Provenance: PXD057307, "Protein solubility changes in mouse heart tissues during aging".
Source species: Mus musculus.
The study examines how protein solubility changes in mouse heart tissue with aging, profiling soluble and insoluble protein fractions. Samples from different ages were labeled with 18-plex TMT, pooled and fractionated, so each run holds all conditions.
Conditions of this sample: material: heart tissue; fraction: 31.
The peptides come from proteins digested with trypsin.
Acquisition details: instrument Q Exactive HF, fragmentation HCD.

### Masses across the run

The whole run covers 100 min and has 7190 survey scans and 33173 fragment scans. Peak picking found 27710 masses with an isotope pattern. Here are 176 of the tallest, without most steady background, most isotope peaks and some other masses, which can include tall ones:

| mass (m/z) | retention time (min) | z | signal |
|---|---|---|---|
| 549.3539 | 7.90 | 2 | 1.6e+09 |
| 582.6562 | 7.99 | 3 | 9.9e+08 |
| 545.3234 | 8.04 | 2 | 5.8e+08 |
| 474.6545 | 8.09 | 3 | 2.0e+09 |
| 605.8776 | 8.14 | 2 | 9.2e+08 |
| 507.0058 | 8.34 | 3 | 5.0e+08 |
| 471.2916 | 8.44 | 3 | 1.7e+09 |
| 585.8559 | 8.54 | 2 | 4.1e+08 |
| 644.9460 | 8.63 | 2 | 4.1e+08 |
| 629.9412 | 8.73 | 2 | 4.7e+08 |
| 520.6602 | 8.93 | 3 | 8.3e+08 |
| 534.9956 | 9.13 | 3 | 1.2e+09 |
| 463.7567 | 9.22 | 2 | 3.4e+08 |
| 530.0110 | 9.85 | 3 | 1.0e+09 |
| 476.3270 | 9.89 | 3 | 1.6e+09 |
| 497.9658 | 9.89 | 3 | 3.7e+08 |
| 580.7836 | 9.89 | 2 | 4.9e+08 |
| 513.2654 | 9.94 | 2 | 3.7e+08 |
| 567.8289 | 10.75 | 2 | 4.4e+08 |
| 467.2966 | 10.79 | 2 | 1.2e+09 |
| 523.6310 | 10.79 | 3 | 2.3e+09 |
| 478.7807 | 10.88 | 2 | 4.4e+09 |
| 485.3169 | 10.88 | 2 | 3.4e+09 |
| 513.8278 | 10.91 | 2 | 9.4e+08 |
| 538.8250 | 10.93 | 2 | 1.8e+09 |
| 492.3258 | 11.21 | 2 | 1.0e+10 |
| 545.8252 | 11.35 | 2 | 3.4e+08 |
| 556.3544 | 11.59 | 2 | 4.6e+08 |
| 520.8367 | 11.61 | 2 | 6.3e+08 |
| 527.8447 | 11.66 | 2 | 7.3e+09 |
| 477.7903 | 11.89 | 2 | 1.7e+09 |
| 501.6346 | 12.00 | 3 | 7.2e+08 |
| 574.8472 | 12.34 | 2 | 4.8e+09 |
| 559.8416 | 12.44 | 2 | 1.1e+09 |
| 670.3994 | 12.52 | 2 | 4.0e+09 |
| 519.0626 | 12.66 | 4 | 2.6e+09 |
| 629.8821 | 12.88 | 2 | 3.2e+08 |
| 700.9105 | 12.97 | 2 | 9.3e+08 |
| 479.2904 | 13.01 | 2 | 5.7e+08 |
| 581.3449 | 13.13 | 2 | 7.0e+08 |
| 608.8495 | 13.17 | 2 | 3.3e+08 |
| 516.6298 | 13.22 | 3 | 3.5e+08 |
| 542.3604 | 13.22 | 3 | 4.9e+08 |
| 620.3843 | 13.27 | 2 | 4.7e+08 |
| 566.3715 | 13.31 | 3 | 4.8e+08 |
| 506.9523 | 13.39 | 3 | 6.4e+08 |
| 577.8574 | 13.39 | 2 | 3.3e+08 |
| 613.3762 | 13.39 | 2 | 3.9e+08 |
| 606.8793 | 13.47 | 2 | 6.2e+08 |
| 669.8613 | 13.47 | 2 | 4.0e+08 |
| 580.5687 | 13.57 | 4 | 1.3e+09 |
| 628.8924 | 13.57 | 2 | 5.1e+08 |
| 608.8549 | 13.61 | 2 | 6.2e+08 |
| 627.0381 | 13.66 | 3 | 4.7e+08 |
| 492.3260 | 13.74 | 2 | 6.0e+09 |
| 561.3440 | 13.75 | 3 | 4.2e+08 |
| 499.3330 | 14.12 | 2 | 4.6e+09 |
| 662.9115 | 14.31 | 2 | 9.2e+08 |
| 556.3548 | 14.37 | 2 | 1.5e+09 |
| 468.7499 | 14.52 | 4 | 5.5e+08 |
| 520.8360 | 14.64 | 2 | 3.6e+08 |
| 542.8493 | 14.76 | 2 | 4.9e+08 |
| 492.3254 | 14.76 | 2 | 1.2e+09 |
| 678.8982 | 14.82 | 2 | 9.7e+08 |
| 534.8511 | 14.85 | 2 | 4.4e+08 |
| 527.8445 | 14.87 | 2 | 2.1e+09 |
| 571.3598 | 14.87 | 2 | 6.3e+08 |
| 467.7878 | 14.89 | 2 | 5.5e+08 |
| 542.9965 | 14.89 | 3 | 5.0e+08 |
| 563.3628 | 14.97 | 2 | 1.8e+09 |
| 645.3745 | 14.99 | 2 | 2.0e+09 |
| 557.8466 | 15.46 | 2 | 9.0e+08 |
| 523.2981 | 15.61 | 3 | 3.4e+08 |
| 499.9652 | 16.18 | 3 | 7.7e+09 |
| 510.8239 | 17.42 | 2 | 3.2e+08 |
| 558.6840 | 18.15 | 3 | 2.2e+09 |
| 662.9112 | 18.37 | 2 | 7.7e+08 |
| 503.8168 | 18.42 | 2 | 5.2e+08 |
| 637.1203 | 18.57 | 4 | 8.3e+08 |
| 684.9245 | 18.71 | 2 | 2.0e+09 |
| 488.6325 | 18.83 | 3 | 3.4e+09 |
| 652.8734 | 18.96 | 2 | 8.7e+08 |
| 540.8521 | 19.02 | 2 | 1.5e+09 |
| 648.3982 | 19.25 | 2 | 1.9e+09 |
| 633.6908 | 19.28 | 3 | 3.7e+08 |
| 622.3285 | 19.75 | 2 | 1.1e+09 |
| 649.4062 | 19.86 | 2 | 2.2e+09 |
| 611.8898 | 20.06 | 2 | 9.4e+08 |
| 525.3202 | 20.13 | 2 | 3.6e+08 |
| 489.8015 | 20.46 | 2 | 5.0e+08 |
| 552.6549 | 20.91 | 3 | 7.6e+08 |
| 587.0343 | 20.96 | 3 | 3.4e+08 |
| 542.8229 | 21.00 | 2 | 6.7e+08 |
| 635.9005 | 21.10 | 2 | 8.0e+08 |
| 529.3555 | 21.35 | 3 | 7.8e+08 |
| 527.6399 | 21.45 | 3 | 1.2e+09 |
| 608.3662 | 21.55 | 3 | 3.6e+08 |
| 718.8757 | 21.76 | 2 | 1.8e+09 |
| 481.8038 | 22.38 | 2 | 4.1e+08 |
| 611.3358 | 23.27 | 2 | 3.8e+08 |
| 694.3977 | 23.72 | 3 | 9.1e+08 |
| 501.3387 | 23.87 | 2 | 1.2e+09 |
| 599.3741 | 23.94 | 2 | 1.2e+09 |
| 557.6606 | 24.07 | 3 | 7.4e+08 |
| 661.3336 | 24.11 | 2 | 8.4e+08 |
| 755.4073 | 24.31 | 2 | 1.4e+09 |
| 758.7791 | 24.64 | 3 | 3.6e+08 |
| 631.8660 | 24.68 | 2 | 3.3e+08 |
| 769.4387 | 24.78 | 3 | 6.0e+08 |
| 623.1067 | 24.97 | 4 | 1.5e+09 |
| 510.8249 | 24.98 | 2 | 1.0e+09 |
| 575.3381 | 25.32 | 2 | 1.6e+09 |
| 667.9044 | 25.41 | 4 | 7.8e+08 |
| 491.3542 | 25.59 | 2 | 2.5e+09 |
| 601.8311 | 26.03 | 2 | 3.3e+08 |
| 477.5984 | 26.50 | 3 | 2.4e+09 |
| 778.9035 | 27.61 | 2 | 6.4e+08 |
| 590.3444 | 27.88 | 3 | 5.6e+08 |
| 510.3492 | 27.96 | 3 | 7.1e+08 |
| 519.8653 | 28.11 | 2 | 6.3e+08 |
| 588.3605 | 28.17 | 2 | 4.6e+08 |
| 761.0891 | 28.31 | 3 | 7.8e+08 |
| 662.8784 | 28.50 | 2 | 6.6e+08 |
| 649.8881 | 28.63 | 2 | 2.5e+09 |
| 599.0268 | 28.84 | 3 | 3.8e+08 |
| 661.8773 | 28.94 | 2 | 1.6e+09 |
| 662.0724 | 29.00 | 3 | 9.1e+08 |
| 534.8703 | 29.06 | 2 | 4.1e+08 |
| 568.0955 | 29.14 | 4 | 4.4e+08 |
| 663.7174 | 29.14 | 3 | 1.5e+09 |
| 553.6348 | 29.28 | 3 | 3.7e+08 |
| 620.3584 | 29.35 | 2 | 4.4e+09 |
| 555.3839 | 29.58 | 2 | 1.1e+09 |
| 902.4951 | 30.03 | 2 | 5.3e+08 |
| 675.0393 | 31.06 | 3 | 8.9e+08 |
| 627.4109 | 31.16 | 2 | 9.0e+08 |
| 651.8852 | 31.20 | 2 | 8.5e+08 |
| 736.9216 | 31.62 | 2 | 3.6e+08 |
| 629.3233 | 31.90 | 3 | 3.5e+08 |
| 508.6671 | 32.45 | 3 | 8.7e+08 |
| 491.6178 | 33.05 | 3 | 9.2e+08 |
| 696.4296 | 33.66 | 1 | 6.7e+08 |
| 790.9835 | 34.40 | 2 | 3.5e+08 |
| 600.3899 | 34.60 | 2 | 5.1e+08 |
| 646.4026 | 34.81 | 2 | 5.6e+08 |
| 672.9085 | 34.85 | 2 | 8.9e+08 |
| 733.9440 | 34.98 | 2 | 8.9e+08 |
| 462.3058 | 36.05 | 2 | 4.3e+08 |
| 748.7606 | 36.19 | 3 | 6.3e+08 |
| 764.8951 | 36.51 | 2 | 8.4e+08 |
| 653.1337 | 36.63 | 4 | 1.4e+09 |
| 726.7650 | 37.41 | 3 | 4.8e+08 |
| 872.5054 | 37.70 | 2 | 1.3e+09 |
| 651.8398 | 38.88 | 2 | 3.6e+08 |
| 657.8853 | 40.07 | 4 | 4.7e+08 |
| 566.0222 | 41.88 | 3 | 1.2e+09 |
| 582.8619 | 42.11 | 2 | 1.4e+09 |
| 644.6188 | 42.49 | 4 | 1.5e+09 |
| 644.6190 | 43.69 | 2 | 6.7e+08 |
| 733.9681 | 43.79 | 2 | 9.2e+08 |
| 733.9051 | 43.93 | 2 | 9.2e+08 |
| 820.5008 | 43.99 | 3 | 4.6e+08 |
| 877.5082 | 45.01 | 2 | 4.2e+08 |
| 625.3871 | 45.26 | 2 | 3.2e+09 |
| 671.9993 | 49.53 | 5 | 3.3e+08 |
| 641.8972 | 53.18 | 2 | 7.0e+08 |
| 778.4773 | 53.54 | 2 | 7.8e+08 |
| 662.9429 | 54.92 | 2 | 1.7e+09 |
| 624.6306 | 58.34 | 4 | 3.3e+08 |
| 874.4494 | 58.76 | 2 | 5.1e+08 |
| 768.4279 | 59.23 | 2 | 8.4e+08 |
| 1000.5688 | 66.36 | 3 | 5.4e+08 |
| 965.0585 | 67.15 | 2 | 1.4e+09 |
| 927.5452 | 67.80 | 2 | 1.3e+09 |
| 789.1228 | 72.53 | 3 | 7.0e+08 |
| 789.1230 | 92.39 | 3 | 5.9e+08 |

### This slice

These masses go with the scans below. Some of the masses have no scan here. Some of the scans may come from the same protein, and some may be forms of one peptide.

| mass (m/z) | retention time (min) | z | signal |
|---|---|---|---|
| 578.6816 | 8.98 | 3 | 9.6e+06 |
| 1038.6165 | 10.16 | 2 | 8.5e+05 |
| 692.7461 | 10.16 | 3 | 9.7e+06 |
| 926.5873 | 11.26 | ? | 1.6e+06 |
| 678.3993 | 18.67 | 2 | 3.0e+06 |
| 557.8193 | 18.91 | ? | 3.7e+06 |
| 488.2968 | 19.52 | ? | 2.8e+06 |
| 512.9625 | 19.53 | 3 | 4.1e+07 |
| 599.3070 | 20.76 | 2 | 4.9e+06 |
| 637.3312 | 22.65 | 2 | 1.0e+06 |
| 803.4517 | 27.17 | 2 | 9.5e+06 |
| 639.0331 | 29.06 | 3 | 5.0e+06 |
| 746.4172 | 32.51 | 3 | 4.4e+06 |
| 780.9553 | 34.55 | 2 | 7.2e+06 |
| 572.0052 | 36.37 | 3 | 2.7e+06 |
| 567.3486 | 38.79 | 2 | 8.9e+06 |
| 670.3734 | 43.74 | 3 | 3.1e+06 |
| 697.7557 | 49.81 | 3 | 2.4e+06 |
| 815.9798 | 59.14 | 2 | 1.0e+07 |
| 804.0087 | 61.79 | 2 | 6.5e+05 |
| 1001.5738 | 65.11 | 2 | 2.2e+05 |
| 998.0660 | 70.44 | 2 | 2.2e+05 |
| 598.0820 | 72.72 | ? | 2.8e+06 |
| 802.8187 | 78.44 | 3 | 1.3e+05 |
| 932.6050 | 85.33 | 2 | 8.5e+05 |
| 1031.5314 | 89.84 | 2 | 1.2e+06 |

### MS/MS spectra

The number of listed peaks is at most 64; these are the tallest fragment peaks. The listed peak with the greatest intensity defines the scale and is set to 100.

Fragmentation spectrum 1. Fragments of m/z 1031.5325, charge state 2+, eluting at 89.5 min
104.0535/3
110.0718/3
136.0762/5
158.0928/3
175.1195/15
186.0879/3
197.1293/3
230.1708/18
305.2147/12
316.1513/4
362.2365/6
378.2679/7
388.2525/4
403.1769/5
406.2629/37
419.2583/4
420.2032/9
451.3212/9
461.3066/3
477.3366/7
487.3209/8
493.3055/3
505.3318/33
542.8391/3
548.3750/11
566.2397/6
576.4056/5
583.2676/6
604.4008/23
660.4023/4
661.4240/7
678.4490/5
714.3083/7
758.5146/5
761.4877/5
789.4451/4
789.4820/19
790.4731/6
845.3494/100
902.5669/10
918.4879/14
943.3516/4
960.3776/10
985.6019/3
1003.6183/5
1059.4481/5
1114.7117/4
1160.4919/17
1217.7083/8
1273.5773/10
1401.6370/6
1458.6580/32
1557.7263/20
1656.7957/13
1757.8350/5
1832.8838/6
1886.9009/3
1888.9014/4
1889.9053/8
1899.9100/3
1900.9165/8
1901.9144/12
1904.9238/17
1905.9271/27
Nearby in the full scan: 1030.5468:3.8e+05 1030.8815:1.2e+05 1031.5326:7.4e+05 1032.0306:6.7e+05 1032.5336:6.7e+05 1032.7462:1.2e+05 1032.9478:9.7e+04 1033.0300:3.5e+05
Proposed peptides: {"[TMTpro]-TVVGQITVDMMYGGMR": "99%"}
Source protein: Citrate synthase, mitochondrial (Cs, Q9CZU6)
Annotation:
175.1195: y1+
420.2032: y4+
583.2676: y5+
714.3083: y6+
845.3494: y7+
960.3776: y8+
1059.4481: y9+
1160.4919: y10+
1273.5773: y11+
1401.6370: y12+
1458.6580: y13+
1557.7263: y14+
1656.7957: y15+
406.2629: b1+
505.3318: b2+
604.4008: b3+
661.4240: b4+
789.4820: b5+
902.5669: b6+
1003.6183: b7+
1217.7083: b9+
158.0928: y1-NH3+
403.1769: y4-NH3+
566.2397: y5-NH3+
943.3516: y8-NH3+
487.3209: b2-H2O+
985.6019: b7-H2O+
378.2679: a1+
477.3366: a2+
576.4056: a3+
761.4877: a5+
186.0879: int(GQ)
316.1513: int(TVD)
104.0535: immonium M
136.0762: immonium Y
305.2147: intact tag

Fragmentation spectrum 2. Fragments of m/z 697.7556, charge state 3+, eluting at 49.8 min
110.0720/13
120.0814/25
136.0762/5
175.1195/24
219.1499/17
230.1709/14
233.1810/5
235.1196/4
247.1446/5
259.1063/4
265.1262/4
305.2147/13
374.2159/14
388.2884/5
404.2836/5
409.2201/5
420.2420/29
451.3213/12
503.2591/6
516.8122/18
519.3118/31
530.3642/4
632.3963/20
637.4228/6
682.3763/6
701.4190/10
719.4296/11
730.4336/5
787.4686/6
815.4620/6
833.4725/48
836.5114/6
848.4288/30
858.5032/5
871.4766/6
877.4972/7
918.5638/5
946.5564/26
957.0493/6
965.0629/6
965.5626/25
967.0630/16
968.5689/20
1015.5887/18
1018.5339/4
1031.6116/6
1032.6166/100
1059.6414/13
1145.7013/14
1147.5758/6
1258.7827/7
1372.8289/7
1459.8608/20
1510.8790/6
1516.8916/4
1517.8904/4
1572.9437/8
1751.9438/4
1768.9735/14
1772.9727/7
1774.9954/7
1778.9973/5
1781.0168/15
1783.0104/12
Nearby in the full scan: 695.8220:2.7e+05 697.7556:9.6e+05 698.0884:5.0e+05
Proposed peptides: {"[TMTpro]-DVLSNLIPK[TMTpro]EQAR": "99%"}
Source protein: Citrate synthase, mitochondrial (Cs, Q9CZU6)
Annotation:
175.1195: y1+
374.2159: y3+
503.2591: y4+
1032.6166: y6+
516.8122: y6++
1145.7013: y7+
1258.7827: y8+
1372.8289: y9+
1459.8608: y10+
730.4336: y10++
1572.9437: y11+
836.5114: y12++
420.2420: b1+
519.3118: b2+
632.3963: b3+
719.4296: b4+
833.4725: b5+
946.5564: b6+
1059.6414: b7+
1015.5887: y6-NH3+
701.4190: b4-H2O+
815.4620: b5-H2O+
918.5638: a6+
530.3642: int(PK[TMTpro])
787.4686: int(PK[TMTpro]EQ)
858.5032: int(PK[TMTpro]EQA)
305.2147: intact tag

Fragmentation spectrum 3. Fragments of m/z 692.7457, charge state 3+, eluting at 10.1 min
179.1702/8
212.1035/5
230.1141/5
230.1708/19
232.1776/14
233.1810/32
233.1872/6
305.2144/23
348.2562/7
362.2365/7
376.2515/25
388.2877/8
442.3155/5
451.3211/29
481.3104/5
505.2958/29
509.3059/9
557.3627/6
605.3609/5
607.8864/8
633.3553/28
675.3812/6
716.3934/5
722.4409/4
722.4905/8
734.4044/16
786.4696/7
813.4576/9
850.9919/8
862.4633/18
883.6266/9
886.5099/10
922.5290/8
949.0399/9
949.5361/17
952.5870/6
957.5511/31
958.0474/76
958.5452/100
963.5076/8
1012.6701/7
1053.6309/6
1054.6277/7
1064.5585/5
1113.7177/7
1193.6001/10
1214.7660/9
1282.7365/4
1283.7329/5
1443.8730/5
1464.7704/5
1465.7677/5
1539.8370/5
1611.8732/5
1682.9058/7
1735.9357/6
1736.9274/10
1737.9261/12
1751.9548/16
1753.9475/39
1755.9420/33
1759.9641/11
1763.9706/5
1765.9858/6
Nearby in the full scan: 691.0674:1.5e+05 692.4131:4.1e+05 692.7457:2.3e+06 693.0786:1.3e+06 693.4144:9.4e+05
Proposed peptides: {"[TMTpro]-AEQTQTTEK[TMTpro]K[TMTpro]": "99%"}
Source protein: Laminin subunit alpha-4 (Lama4, P97927)
Annotation:
451.3211: y1+
883.6266: y2+
442.3155: y2++
1012.6701: y3+
1113.7177: y4+
557.3627: y4++
1214.7660: y5+
607.8864: y5++
1443.8730: y7+
722.4409: y7++
786.4696: y8++
850.9919: y9++
376.2515: b1+
505.2958: b2+
633.3553: b3+
734.4044: b4+
862.4633: b5+
963.5076: b6+
1064.5585: b7+
1193.6001: b8+
813.4576: b9++
716.3934: b4-H2O+
348.2562: a1+
605.3609: a3+
305.2144: intact tag

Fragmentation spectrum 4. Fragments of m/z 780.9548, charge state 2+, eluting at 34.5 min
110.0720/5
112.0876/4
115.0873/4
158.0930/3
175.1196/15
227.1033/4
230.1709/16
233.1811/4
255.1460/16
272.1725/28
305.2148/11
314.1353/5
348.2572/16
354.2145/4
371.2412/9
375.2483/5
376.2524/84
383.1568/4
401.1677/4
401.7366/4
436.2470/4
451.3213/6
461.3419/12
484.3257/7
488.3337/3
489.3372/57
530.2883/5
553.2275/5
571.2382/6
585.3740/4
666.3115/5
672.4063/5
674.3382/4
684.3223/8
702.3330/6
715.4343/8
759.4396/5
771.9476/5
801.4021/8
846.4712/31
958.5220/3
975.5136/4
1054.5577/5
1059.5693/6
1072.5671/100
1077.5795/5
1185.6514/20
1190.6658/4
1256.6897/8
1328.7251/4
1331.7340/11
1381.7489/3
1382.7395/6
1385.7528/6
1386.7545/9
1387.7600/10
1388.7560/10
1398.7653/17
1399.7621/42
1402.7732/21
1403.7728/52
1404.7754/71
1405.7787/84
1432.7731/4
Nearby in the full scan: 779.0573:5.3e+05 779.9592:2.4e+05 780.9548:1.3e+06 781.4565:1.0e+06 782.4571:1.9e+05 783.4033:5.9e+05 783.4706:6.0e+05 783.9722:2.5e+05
Proposed peptides: {"[TMTpro]-AIPESSSTLVPR": "99%"}
Source protein: Adenine nucleotide translocase lysine N-methyltransferase (Antkmt, Q501J2)
Annotation:
175.1196: y1+
272.1725: y2+
371.2412: y3+
484.3257: y4+
585.3740: y5+
672.4063: y6+
759.4396: y7+
846.4712: y8+
975.5136: y9+
1072.5671: y10+
1185.6514: y11+
376.2524: b1+
489.3372: b2+
715.4343: b4+
1077.5795: b8+
1190.6658: b9+
158.0930: y1-NH3+
255.1460: y2-NH3+
354.2145: y3-NH3+
1054.5577: y10-H2O+
958.5220: b7-H2O+
1059.5693: b8-H2O+
348.2572: a1+
461.3419: a2+
771.9476: p-H2O++
227.1033: int(PE)
314.1353: int(PES)
401.1677: int(PESS)
112.0876: immonium R-NH3
305.2148: intact tag

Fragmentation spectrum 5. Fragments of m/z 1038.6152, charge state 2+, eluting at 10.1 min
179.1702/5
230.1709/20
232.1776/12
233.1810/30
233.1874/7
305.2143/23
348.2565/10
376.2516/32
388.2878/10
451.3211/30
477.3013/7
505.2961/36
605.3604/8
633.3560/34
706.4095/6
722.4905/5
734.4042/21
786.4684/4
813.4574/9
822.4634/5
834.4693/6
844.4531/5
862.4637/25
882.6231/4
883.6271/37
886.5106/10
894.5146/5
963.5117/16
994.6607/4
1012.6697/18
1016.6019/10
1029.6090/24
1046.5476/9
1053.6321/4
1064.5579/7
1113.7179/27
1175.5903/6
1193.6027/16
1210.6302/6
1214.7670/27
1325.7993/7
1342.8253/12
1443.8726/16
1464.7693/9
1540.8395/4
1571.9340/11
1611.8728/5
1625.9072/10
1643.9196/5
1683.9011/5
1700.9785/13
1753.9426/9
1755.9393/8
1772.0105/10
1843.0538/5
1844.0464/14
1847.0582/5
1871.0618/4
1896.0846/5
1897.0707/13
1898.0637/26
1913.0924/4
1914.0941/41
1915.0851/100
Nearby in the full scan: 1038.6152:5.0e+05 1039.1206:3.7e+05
Same neutral mass as scan 3, in a different charge state and at about the same time. Recurring here: that scan's b9++, y1+, y2+, y3+, y4+, y5+, y7+ and y8++.
Proposed peptides: {"[TMTpro]-AEQTQTTEK[TMTpro]K[TMTpro]": "99%"}
Source protein: Laminin subunit alpha-4 (Lama4, P97927)
Annotation:
451.3211: y1+
883.6271: y2+
1012.6697: y3+
1113.7179: y4+
1214.7670: y5+
1342.8253: y6+
1443.8726: y7+
1571.9340: y8+
786.4684: y8++
1700.9785: y9+
376.2516: b1+
505.2961: b2+
633.3560: b3+
734.4042: b4+
862.4637: b5+
963.5117: b6+
1064.5579: b7+
1193.6027: b8+
1625.9072: b9+
813.4574: b9++
994.6607: y3-H2O+
1325.7993: y6-NH3+
844.4531: b5-H2O+
1046.5476: b7-H2O+
1175.5903: b8-H2O+
348.2565: a1+
477.3013: a2+
605.3604: a3+
706.4095: a4+
834.4693: a5+
1029.6090: p-H2O++
305.2143: intact tag

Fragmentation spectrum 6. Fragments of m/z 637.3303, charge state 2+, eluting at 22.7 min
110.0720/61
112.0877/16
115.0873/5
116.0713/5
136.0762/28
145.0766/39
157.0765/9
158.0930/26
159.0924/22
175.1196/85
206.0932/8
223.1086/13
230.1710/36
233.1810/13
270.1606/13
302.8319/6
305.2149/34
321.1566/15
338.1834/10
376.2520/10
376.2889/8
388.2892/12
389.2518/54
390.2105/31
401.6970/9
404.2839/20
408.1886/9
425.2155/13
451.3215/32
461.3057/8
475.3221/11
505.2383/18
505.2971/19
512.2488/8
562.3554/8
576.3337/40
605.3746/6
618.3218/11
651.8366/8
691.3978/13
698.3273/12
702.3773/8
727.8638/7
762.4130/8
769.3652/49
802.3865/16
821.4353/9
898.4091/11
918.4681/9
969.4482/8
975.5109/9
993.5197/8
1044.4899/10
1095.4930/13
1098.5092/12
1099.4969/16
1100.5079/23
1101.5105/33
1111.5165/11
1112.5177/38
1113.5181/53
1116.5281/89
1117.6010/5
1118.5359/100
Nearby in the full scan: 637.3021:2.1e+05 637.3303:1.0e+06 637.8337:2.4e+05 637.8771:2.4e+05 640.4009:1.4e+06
Proposed peptides: {"[TMTpro]-AEAWSSYR": "99%"}
Source protein: Retinoblastoma-like protein 2 (Rbl2, Q64700)
Annotation:
175.1196: y1+
338.1834: y2+
425.2155: y3+
512.2488: y4+
698.3273: y5+
769.3652: y6+
898.4091: y7+
376.2520: b1+
505.2971: b2+
576.3337: b3+
762.4130: b4+
158.0930: y1-NH3+
321.1566: y2-NH3+
408.1886: y3-NH3+
918.4681: b6-H2O+
112.0877: immonium R-NH3
136.0762: immonium Y
159.0924: immonium W
305.2149: intact tag

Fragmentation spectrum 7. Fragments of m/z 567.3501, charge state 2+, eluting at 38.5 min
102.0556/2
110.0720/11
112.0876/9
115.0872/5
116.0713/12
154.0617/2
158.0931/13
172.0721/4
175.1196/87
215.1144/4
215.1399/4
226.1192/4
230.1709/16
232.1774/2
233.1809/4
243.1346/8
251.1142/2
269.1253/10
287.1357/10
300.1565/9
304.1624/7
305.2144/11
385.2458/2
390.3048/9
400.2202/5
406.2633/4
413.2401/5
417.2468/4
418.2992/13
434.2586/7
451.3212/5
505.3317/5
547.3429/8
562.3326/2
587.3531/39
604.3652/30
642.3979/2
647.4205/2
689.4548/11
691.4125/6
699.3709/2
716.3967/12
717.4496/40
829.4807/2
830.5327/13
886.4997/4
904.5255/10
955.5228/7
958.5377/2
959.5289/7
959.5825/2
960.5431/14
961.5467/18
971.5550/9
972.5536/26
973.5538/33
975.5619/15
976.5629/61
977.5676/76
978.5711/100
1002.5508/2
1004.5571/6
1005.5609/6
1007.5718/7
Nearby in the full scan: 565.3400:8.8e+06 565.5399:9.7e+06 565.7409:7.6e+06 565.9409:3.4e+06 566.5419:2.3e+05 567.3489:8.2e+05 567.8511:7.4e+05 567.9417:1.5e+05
Proposed peptides: {"[TMTpro]-IEGLIER": "50%", "[TMTpro]-LEGLLER": "50%"}
Source protein: Cullin-3 (Cul3, Q9JLV5)
Annotation (best match):
175.1196: y1+
304.1624: y2+
417.2468: y3+
587.3531: y5+
716.3967: y6+
418.2992: b1+
547.3429: b2+
604.3652: b3+
717.4496: b4+
830.5327: b5+
959.5825: b6+
158.0931: y1-NH3+
287.1357: y2-NH3+
400.2202: y3-NH3+
699.3709: y6-NH3+
390.3048: a1+
689.4548: a4+
300.1565: int(EGL)
413.2401: int(EGLI)
102.0556: immonium E
112.0876: immonium R-NH3
305.2144: intact tag

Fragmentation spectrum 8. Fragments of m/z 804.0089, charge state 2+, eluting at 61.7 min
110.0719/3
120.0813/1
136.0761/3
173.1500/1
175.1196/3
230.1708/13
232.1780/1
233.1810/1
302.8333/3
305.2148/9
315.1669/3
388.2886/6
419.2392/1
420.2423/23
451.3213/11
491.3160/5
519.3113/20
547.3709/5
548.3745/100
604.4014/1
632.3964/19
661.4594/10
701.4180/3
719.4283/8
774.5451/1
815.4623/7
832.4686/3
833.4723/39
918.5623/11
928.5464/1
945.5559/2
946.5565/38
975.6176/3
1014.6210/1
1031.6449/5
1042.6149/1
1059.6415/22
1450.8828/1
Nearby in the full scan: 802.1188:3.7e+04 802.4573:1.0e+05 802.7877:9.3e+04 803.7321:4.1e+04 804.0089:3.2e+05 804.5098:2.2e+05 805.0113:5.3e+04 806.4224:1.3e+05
Against scan 2, this peptide measures about 484.24 Da lighter. Shared peaks include scan 2's b1+, b2+, b3+, b4+, b5+, b6+ and b7+. Moved by the same mass: scan 2's y6+ to 548.3745 (y2+ here), y7+ to 661.4594 (y3+ here), y8+ to 774.5451 (y4+ here), y10+ to 975.6176 (y6+ here).
Proposed peptides: {"[TMTpro]-DVLSNLIPK[TMTpro]": "99%"}
Source protein: Citrate synthase, mitochondrial (Cs, Q9CZU6)
Annotation:
451.3213: y1+
548.3745: y2+
661.4594: y3+
774.5451: y4+
975.6176: y6+
420.2423: b1+
519.3113: b2+
632.3964: b3+
719.4283: b4+
833.4723: b5+
946.5565: b6+
1059.6415: b7+
701.4180: b4-H2O+
815.4623: b5-H2O+
928.5464: b6-H2O+
1042.6149: b7-NH3+
491.3160: a2+
604.4014: a3+
918.5623: a6+
1031.6449: a7+
315.1669: int(LSN)
305.2148: intact tag

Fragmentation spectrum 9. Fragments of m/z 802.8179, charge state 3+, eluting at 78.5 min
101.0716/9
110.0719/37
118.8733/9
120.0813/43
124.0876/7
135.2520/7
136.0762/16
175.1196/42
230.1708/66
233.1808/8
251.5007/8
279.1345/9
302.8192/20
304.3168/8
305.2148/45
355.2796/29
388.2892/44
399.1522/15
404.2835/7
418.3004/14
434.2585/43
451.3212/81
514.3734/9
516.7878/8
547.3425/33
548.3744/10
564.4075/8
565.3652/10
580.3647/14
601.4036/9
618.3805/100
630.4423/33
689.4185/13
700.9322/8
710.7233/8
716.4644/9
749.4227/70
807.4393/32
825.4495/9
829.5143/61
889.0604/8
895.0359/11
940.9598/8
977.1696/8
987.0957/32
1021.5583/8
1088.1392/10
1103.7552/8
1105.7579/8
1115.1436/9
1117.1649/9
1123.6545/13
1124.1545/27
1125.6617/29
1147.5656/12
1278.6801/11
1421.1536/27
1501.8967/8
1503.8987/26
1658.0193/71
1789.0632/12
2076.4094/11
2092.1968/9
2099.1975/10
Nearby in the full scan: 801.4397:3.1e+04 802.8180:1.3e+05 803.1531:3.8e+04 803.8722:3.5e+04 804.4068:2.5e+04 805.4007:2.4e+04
Proposed peptides: {"[TMTpro]-ELAMPGEDLK[TMTpro]LSLILR": "99%"}
Source protein: Elongation factor Tu, mitochondrial (Tufm, Q8BFR5)
Annotation:
175.1196: y1+
514.3734: y4+
601.4036: y5+
630.4423: y8++
1658.0193: y12+
829.5143: y12++
1789.0632: y13+
895.0359: y13++
987.0957: y15++
434.2585: b1+
547.3425: b2+
618.3805: b3+
749.4227: b4+
1147.5656: b8+
399.1522: int(PGED)
305.2148: intact tag

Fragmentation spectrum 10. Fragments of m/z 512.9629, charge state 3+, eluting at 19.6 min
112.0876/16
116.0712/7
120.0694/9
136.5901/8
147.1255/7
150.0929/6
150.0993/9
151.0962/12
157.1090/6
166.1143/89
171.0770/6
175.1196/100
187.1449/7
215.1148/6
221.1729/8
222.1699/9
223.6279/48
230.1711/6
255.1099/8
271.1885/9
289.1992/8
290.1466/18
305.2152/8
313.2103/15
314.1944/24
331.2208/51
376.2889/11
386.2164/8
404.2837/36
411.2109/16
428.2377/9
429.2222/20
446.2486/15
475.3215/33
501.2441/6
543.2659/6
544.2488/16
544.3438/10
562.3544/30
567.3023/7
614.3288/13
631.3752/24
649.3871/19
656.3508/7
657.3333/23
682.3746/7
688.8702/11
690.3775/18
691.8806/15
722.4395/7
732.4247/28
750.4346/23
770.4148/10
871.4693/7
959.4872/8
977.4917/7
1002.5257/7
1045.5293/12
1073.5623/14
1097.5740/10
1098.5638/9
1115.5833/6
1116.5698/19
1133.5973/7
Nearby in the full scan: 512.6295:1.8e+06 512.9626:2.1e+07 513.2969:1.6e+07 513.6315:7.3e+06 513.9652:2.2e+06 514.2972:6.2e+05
Proposed peptides: {"[TMTpro]-VASSTLLDDRR": "99%"}
Source protein: General vesicular transport factor p115 (Uso1, Q9Z1Z0)
Annotation:
175.1196: y1+
331.2208: y2+
166.1143: y2++
446.2486: y3+
223.6279: y3++
1133.5973: y10+
567.3023: y10++
404.2837: b1+
475.3215: b2+
562.3544: b3+
649.3871: b4+
750.4346: b5+
157.1090: y1-H2O+
313.2103: y2-H2O+
314.1944: y2-NH3+
428.2377: y3-H2O+
429.2222: y3-NH3+
215.1148: y3-NH3++
543.2659: y4-H2O+
544.2488: y4-NH3+
656.3508: y5-H2O+
657.3333: y5-NH3+
770.4148: y6-NH3+
871.4693: y7-NH3+
1045.5293: y9-NH3+
1115.5833: y10-H2O+
1116.5698: y10-NH3+
544.3438: b3-H2O+
631.3752: b4-H2O+
732.4247: b5-H2O+
376.2889: a1+
722.4395: a5+
112.0876: immonium R-NH3
305.2152: intact tag

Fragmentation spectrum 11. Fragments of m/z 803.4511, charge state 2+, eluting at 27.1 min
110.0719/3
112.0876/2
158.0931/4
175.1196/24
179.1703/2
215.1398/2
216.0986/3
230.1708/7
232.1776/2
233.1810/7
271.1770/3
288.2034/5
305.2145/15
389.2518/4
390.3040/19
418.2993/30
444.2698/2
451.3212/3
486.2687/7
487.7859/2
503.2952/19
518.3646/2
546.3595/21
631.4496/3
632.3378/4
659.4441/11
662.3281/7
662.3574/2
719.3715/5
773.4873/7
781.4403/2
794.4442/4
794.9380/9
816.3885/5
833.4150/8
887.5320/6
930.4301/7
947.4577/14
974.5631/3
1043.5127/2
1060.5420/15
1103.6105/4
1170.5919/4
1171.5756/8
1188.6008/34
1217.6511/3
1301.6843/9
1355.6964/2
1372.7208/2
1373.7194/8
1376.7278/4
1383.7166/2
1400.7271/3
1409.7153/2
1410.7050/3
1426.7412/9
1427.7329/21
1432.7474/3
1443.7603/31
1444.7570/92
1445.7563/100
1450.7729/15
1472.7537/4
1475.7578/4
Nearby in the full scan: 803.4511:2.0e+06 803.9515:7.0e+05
Proposed peptides: {"[TMTpro]-IQINNSENTLR": "99%"}
Source protein: Laminin subunit alpha-4 (Lama4, P97927)
Annotation:
175.1196: y1+
288.2034: y2+
389.2518: y3+
503.2952: y4+
632.3378: y5+
719.3715: y6+
833.4150: y7+
947.4577: y8+
1060.5420: y9+
1188.6008: y10+
418.2993: b1+
546.3595: b2+
659.4441: b3+
773.4873: b4+
887.5320: b5+
974.5631: b6+
1103.6105: b7+
1217.6511: b8+
158.0931: y1-NH3+
271.1770: y2-NH3+
486.2687: y4-NH3+
816.3885: y7-NH3+
930.4301: y8-NH3+
1043.5127: y9-NH3+
1170.5919: y10-H2O+
1171.5756: y10-NH3+
390.3040: a1+
518.3646: a2+
631.4496: a3+
794.4442: p-H2O++
794.9380: p-NH3++
215.1398: int(TL)
216.0986: int(NT)
112.0876: immonium R-NH3
305.2145: intact tag

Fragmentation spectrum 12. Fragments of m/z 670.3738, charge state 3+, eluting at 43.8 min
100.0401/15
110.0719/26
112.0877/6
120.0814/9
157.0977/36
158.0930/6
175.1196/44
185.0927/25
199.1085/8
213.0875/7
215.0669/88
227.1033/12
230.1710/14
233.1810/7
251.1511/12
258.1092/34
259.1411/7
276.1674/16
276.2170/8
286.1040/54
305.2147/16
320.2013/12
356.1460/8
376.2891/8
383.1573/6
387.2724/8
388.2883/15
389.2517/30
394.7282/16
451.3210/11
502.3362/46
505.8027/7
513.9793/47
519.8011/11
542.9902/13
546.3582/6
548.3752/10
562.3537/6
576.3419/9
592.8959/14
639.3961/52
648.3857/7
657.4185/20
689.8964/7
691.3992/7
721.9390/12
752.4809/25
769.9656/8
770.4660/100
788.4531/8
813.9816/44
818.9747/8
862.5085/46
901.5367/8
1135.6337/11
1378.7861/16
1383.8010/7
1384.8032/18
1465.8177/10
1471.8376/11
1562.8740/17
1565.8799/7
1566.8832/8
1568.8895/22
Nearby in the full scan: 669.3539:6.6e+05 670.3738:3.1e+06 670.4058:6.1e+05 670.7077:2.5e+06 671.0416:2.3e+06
Proposed peptides: {"[Acetyl]-GDAPSPEEK[TMTpro]LHLITR": "99%"}
Source protein: Tyrosine--tRNA ligase, cytoplasmic (Yars1, Q91WQ3)
Annotation:
175.1196: y1+
276.1674: y2+
389.2517: y3+
502.3362: y4+
639.3961: y5+
320.2013: y5++
752.4809: y6+
592.8959: y7++
657.4185: y8++
721.9390: y9++
770.4660: y10++
813.9816: y11++
862.5085: y12++
100.0401: b1+
215.0669: b2+
286.1040: b3+
383.1573: b4+
158.0930: y1-NH3+
259.1411: y2-NH3+
258.1092: a3+
157.0977: int(PS-CO)
185.0927: int(PS)
199.1085: int(PE-CO)
227.1033: int(PE)
251.1511: int(LH)
356.1460: int(PEE)
562.3537: int(EK[TMTpro])
691.3992: int(EEK[TMTpro])
788.4531: int(PEEK[TMTpro])
901.5367: int(PEEK[TMTpro]L)
110.0719: immonium H
112.0877: immonium R-NH3
305.2147: intact tag

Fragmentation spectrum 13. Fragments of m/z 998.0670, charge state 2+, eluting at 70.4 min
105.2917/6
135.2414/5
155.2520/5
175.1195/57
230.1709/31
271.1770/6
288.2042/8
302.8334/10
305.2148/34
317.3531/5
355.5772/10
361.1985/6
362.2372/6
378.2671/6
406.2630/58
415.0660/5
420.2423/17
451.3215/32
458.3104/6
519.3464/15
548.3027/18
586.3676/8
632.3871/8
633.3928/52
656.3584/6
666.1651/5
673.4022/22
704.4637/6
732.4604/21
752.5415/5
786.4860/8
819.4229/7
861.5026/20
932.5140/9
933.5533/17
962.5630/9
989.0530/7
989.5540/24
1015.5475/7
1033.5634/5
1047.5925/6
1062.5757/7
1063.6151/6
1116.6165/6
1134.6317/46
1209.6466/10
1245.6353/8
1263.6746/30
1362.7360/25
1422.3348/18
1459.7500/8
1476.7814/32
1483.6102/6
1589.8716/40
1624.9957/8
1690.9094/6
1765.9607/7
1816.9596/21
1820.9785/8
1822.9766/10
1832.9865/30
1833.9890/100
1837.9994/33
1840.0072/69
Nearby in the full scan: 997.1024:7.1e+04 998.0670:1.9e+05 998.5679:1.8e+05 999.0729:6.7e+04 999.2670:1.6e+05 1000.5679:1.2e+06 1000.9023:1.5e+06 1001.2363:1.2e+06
Proposed peptides: {"[TMTpro]-TLNVESNFISGAGILR": "99%"}
Source protein: Tropomodulin-1 (Tmod1, P49813)
Annotation:
175.1195: y1+
288.2042: y2+
458.3104: y4+
586.3676: y6+
673.4022: y7+
786.4860: y8+
933.5533: y9+
1047.5925: y10+
1134.6317: y11+
1263.6746: y12+
1362.7360: y13+
1476.7814: y14+
1589.8716: y15+
406.2630: b1+
519.3464: b2+
633.3928: b3+
732.4604: b4+
861.5026: b5+
1062.5757: b7+
1209.6466: b8+
271.1770: y2-NH3+
1116.6165: y11-H2O+
1459.7500: y14-NH3+
1690.9094: b14-NH3+
378.2671: a1+
704.4637: a4+
989.0530: p-H2O++
989.5540: p-NH3++
305.2148: intact tag
Probably mixed in: [TMTpro]-TYSYLTPDLWK[TMTpro] (2+), giving y1+ 451.3215, b3+ 656.3584, b4+ 819.4229, b5+ 932.5140, y5+ 962.5630, y6+ 1063.6151, b8+ 1245.6353

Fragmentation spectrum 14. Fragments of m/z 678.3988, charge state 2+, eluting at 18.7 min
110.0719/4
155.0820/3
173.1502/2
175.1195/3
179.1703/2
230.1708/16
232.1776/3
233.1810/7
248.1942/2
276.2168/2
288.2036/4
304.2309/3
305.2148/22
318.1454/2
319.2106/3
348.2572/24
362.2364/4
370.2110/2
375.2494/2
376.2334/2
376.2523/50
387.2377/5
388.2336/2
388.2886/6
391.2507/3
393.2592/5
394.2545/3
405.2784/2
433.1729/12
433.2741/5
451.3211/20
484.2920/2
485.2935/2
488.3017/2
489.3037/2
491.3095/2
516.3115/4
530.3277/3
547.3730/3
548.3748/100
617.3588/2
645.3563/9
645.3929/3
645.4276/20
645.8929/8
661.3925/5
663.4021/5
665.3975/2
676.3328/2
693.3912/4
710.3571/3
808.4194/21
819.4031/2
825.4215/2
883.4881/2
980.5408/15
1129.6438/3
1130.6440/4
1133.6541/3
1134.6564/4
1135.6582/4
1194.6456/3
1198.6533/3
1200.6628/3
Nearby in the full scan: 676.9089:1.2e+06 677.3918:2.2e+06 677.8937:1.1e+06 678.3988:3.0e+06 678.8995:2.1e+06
Proposed peptides: {"[TMTpro]-APGYDPK[TMTpro]": "99%"}
Source protein: Carboxypeptidase N catalytic chain (Cpn1, Q9JJN5)
Annotation:
451.3211: y1+
548.3748: y2+
663.4021: y3+
883.4881: y5+
980.5408: y6+
376.2523: b1+
530.3277: b3+
693.3912: b4+
808.4194: b5+
645.3929: y3-H2O+
348.2572: a1+
665.3975: a4+
155.0820: int(PG)
318.1454: int(PGY)
433.1729: int(PGYD)
305.2148: intact tag

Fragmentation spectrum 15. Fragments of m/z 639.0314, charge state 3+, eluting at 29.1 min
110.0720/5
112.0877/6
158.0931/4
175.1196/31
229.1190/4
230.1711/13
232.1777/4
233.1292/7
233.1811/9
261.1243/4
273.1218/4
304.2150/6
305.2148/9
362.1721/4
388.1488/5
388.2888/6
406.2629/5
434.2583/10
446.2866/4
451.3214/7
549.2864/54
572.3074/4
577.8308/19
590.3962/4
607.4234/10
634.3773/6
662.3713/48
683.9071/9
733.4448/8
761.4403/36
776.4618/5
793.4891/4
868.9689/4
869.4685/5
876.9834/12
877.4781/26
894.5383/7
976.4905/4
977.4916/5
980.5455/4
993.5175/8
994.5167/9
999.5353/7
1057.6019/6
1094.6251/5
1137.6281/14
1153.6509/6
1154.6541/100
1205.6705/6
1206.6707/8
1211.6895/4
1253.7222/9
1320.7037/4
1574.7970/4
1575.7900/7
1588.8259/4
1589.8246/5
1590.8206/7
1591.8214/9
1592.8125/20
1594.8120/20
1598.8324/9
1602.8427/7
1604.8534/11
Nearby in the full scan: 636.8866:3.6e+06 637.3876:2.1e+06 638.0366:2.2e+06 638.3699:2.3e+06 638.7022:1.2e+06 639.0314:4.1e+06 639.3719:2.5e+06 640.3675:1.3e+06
Proposed peptides: {"[TMTpro]-EDLVPYTGEK[TMTpro]R": "99%"}
Source protein: Tropomodulin-1 (Tmod1, P49813)
Annotation:
175.1196: y1+
607.4234: y2+
304.2150: y2++
793.4891: y4+
894.5383: y5+
1057.6019: y6+
1154.6541: y7+
577.8308: y7++
1253.7222: y8+
683.9071: y9++
434.2583: b1+
549.2864: b2+
662.3713: b3+
761.4403: b4+
158.0931: y1-NH3+
590.3962: y2-NH3+
776.4618: y4-NH3+
1137.6281: y7-NH3+
406.2629: a1+
634.3773: a3+
733.4448: a4+
229.1190: int(DL)
233.1292: int(PY-CO)
261.1243: int(PY)
362.1721: int(PYT)
980.5455: int(PYTGEK[TMTpro])
112.0877: immonium R-NH3
305.2148: intact tag

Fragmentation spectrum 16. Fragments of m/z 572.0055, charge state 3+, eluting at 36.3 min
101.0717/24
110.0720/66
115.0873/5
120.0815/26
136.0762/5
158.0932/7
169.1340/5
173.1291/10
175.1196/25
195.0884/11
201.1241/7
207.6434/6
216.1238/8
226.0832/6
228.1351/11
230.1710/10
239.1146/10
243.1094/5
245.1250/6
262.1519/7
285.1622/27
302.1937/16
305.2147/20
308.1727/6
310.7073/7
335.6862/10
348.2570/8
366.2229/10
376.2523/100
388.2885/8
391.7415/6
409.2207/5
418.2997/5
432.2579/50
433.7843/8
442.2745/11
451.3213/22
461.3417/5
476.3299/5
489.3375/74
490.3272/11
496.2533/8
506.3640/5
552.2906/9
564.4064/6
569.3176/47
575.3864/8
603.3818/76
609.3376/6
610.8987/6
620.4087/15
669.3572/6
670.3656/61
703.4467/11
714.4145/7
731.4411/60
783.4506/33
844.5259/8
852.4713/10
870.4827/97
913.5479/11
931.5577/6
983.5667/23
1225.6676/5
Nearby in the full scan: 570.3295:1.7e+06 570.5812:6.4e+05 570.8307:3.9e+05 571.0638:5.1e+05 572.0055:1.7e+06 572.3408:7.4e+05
Proposed peptides: {"[TMTpro]-ALNQLSLTHGLSR": "99%"}
Source protein: Sodium channel protein type 5 subunit alpha (Scn5a, Q9JJV9)
Annotation:
175.1196: y1+
262.1519: y2+
432.2579: y4+
569.3176: y5+
285.1622: y5++
670.3656: y6+
335.6862: y6++
783.4506: y7+
870.4827: y8+
983.5667: y9+
1225.6676: y11+
376.2523: b1+
489.3375: b2+
603.3818: b3+
731.4411: b4+
844.5259: b5+
931.5577: b6+
158.0932: y1-NH3+
245.1250: y2-NH3+
552.2906: y5-NH3+
852.4713: y8-H2O+
714.4145: b4-NH3+
913.5479: b6-H2O+
348.2570: a1+
461.3417: a2+
575.3864: a3+
703.4467: a4+
173.1291: int(LS-CO)
195.0884: int(HG)
201.1241: int(LS)
228.1351: int(LN)
239.1146: int(TH)
243.1094: int(NQ)
308.1727: int(HGL)
409.2207: int(LTHG)
101.0717: immonium Q
110.0720: immonium H
305.2147: intact tag

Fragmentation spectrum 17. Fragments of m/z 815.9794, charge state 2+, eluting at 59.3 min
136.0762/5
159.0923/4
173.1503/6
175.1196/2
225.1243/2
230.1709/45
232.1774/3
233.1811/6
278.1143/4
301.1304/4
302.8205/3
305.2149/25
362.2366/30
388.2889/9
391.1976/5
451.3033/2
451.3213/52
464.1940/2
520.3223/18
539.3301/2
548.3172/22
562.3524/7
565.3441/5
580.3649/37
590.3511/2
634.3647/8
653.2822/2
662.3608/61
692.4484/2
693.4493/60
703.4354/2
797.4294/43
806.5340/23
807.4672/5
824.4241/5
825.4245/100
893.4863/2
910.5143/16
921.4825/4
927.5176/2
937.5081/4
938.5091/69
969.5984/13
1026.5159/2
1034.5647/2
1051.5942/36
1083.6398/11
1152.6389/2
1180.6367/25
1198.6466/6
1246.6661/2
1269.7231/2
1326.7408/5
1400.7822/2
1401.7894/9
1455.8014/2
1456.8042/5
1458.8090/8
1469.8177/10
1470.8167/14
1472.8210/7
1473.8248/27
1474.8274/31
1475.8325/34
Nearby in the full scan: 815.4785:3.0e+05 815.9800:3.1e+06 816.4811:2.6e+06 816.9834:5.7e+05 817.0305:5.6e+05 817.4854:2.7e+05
Proposed peptides: {"[TMTpro]-GWNYILEK[TMTpro]": "99%"}
Source protein: Nicotinamide phosphoribosyltransferase (Nampt, Q99KQ4)
Annotation:
451.3213: y1+
580.3649: y2+
693.4493: y3+
806.5340: y4+
969.5984: y5+
1083.6398: y6+
1269.7231: y7+
362.2366: b1+
548.3172: b2+
662.3608: b3+
825.4245: b4+
938.5091: b5+
1051.5942: b6+
1180.6367: b7+
562.3524: y2-H2O+
921.4825: b5-NH3+
1034.5647: b6-NH3+
520.3223: a2+
634.3647: a3+
797.4294: a4+
910.5143: a5+
1152.6389: a7+
807.4672: p-NH3++
278.1143: int(NY)
301.1304: int(WN)
391.1976: int(NYI)
464.1940: int(WNY)
136.0762: immonium Y
159.0923: immonium W
305.2149: intact tag

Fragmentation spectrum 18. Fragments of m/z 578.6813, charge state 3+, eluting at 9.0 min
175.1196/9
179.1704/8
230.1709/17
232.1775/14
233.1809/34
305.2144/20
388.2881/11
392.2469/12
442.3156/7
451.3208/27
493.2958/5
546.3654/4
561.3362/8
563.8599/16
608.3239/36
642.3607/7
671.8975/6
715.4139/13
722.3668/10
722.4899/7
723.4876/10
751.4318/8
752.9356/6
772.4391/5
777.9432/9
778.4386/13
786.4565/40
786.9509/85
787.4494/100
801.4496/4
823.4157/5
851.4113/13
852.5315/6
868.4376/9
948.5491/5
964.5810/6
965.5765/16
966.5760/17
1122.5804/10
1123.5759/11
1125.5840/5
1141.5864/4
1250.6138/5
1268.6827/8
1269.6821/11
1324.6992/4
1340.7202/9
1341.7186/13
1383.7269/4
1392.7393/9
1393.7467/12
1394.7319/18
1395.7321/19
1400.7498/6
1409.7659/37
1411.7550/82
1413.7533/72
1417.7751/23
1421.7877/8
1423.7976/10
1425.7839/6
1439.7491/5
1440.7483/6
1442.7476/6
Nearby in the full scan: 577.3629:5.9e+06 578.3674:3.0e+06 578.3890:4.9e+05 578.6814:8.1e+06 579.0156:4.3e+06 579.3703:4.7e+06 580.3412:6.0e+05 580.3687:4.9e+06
Proposed peptides: {"[TMTpro]-STDNEK[TMTpro]K[TMTpro]": "90%"}
Source protein: Laminin subunit alpha-4 (Lama4, P97927)
Annotation:
451.3208: y1+
442.3156: y2++
563.8599: y4++
671.8975: y6++
392.2469: b1+
493.2958: b2+
608.3239: b3+
722.3668: b4+
851.4113: b5+
642.3607: b6++
823.4157: a5+
305.2144: intact tag

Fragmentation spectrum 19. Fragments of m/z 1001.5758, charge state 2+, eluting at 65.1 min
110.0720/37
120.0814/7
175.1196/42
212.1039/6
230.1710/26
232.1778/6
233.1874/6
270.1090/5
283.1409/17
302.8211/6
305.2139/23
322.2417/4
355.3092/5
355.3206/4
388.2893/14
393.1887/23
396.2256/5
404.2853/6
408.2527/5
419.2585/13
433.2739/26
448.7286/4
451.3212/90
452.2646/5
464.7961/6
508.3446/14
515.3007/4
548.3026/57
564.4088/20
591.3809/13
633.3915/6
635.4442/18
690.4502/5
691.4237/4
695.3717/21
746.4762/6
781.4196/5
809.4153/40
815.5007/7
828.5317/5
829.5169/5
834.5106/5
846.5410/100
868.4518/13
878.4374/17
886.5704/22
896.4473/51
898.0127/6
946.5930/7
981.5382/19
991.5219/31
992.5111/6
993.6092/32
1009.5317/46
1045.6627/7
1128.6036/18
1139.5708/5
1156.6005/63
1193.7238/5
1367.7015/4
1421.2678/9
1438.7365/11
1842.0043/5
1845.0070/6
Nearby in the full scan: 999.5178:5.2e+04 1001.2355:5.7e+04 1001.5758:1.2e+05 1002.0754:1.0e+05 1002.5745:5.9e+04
Proposed peptides: {"[TMTpro]-QDFNSLFPNAIK[TMTpro]": "99%"}
Source protein: Resistin (Retn, Q99P87)
Annotation:
451.3212: y1+
564.4088: y2+
635.4442: y3+
846.5410: y5+
993.6092: y6+
1193.7238: y8+
433.2739: b1+
548.3026: b2+
695.3717: b3+
809.4153: b4+
896.4473: b5+
1009.5317: b6+
1156.6005: b7+
1367.7015: b9+
1438.7365: b10+
829.5169: y5-NH3+
878.4374: b5-H2O+
991.5219: b6-H2O+
992.5111: b6-NH3+
1139.5708: b7-NH3+
781.4196: a4+
868.4518: a5+
981.5382: a6+
1128.6036: a7+
212.1039: int(PN)
283.1409: int(PNA)
396.2256: int(PNAI)
120.0814: immonium F
305.2139: intact tag

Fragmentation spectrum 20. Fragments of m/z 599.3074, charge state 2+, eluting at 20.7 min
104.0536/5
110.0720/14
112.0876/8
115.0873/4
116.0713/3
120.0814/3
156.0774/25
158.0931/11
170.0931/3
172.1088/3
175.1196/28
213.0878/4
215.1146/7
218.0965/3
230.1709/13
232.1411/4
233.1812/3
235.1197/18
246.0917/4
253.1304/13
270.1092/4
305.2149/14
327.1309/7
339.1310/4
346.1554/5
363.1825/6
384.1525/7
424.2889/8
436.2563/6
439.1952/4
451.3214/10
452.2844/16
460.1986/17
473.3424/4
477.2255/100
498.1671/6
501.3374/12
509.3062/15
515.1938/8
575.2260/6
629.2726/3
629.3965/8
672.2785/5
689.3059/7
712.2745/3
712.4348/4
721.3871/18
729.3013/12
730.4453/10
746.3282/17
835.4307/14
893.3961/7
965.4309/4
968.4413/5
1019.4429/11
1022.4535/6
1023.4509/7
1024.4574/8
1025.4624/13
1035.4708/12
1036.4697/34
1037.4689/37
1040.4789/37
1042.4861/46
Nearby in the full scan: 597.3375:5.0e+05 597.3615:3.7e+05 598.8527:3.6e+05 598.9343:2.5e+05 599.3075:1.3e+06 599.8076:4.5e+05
Proposed peptides: {"[TMTpro]-FGPDNMGR": "99%"}
Source protein: A-kinase anchor protein 8 (Akap8, Q9DBR0)
Annotation:
175.1196: y1+
232.1411: y2+
363.1825: y3+
477.2255: y4+
689.3059: y6+
746.3282: y7+
452.2844: b1+
509.3062: b2+
721.3871: b4+
835.4307: b5+
158.0931: y1-NH3+
215.1146: y2-NH3+
346.1554: y3-NH3+
460.1986: y4-NH3+
575.2260: y5-NH3+
672.2785: y6-NH3+
729.3013: y7-NH3+
424.2889: a1+
270.1092: int(GPD)
327.1309: int(PDN)
384.1525: int(GPDN)
515.1938: int(PDNMG)
104.0536: immonium M
112.0876: immonium R-NH3
120.0814: immonium F
305.2149: intact tag

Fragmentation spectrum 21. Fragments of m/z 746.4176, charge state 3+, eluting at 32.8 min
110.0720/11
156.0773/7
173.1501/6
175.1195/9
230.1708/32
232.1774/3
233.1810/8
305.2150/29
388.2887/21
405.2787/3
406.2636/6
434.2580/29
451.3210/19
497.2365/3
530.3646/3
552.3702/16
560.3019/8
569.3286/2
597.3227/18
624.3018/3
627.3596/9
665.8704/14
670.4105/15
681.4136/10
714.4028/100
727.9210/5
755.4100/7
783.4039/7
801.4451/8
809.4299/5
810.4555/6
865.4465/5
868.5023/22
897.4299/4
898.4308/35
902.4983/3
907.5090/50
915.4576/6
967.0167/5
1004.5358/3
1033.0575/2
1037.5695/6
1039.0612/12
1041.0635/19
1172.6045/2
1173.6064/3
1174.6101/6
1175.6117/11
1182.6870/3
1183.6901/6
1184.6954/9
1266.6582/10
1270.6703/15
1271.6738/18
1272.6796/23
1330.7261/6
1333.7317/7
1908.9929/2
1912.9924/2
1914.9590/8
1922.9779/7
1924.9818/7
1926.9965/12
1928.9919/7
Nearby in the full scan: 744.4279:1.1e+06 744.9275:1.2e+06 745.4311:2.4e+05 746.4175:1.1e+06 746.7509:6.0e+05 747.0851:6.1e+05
Proposed peptides: {"[TMTpro]-EYWDK[TMTpro]PEETK[TMTpro]": "99%"}
Source protein: Malonate--CoA ligase ACSF3, mitochondrial (Acsf3, Q3URE1)
Annotation:
451.3210: y1+
552.3702: y2+
681.4136: y3+
810.4555: y4+
907.5090: y5+
670.4105: y6++
727.9210: y7++
902.4983: y9++
434.2580: b1+
597.3227: b2+
783.4039: b3+
898.4308: b4+
1330.7261: b5+
665.8704: b5++
714.4028: b6++
406.2636: a1+
569.3286: a2+
755.4100: a3+
530.3646: int(K[TMTpro]P)
305.2150: intact tag

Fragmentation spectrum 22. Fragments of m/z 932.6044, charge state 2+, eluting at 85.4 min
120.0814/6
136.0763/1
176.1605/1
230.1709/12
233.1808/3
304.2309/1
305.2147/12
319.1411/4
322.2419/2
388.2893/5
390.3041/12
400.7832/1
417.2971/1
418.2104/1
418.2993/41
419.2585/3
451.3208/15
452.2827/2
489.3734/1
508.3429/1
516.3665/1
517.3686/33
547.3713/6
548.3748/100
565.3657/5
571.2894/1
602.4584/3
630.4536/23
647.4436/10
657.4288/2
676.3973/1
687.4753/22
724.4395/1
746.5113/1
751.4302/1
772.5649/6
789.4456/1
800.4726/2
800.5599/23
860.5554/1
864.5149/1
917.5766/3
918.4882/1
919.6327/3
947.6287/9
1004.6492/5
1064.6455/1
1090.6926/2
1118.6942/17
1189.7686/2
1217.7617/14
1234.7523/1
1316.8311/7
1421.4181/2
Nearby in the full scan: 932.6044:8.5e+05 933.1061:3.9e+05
Proposed peptides: {"[TMTpro]-IVIGLFGNVVPK[TMTpro]": "99%"}
Source protein: Peptidyl-prolyl cis-trans isomerase C (Ppic, P30412)
Annotation:
451.3208: y1+
548.3748: y2+
647.4436: y3+
746.5113: y4+
860.5554: y5+
917.5766: y6+
1064.6455: y7+
1234.7523: y9+
418.2993: b1+
517.3686: b2+
630.4536: b3+
687.4753: b4+
800.5599: b5+
947.6287: b6+
1004.6492: b7+
1118.6942: b8+
1217.7617: b9+
1316.8311: b10+
390.3041: a1+
489.3734: a2+
602.4584: a3+
772.5649: a5+
919.6327: a6+
1090.6926: a8+
1189.7686: a9+
319.1411: int(FGN)
418.2104: int(FGNV)
120.0814: immonium F
305.2147: intact tag

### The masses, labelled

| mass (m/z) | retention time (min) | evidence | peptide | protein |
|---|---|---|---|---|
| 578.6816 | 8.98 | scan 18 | [TMTpro]-STDNEK[TMTpro]K[TMTpro] | Lama4 |
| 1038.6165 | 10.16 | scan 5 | [TMTpro]-AEQTQTTEK[TMTpro]K[TMTpro] | Lama4 |
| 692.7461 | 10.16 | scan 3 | [TMTpro]-AEQTQTTEK[TMTpro]K[TMTpro] | Lama4 |
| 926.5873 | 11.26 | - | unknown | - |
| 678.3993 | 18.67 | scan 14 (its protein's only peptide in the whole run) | [TMTpro]-APGYDPK[TMTpro] | Cpn1 (rests on one peptide) |
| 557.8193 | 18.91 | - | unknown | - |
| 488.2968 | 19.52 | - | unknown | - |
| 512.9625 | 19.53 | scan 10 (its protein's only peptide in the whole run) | [TMTpro]-VASSTLLDDRR | Uso1 (rests on one peptide) |
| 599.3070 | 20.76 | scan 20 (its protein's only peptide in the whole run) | [TMTpro]-FGPDNMGR | Akap8 (rests on one peptide) |
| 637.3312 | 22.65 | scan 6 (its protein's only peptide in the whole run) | [TMTpro]-AEAWSSYR | Rbl2 (rests on one peptide) |
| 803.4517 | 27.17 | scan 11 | [TMTpro]-IQINNSENTLR | Lama4 |
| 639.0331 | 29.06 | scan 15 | [TMTpro]-EDLVPYTGEK[TMTpro]R | Tmod1 |
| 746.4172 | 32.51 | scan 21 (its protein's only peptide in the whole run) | [TMTpro]-EYWDK[TMTpro]PEETK[TMTpro] | Acsf3 (rests on one peptide) |
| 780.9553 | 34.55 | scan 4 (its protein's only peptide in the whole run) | [TMTpro]-AIPESSSTLVPR | Antkmt (rests on one peptide) |
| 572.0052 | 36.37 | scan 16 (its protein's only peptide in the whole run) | [TMTpro]-ALNQLSLTHGLSR | Scn5a (rests on one peptide) |
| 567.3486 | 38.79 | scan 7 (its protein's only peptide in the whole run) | [TMTpro]-IEGLIER (I or L uncertain) | Cul3 (rests on one peptide) |
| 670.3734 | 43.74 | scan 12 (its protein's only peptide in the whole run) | [Acetyl]-GDAPSPEEK[TMTpro]LHLITR | Yars1 (rests on one peptide) |
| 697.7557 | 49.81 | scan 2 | [TMTpro]-DVLSNLIPK[TMTpro]EQAR | Cs |
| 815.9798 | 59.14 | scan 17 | [TMTpro]-GWNYILEK[TMTpro] | Nampt |
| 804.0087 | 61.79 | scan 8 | [TMTpro]-DVLSNLIPK[TMTpro] | Cs |
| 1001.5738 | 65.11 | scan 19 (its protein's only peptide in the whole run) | [TMTpro]-QDFNSLFPNAIK[TMTpro] | Retn (rests on one peptide) |
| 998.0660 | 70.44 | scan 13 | [TMTpro]-TLNVESNFISGAGILR | Tmod1 |
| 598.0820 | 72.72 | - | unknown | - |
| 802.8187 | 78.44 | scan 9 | [TMTpro]-ELAMPGEDLK[TMTpro]LSLILR | Tufm |
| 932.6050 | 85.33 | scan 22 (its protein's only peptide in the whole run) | [TMTpro]-IVIGLFGNVVPK[TMTpro] | Ppic (rests on one peptide) |
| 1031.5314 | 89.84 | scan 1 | [TMTpro]-TVVGQITVDMMYGGMR | Cs |

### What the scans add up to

- Scans 1, 2 and 8: 3 peptides of Citrate synthase, mitochondrial (Cs, Q9CZU6). These scans cover residues 35-47 and 58-73 of its 464 residues.
- Scans 3, 5, 11 and 18: 3 peptides of Laminin subunit alpha-4 (Lama4, P97927). These scans cover residues 330-340, 1155-1161 and 1338-1347 of its 1816 residues.
- Scans 13 and 15: 2 peptides of Tropomodulin-1 (Tmod1, P49813). These scans cover residues 82-92 and 256-271 of its 359 residues.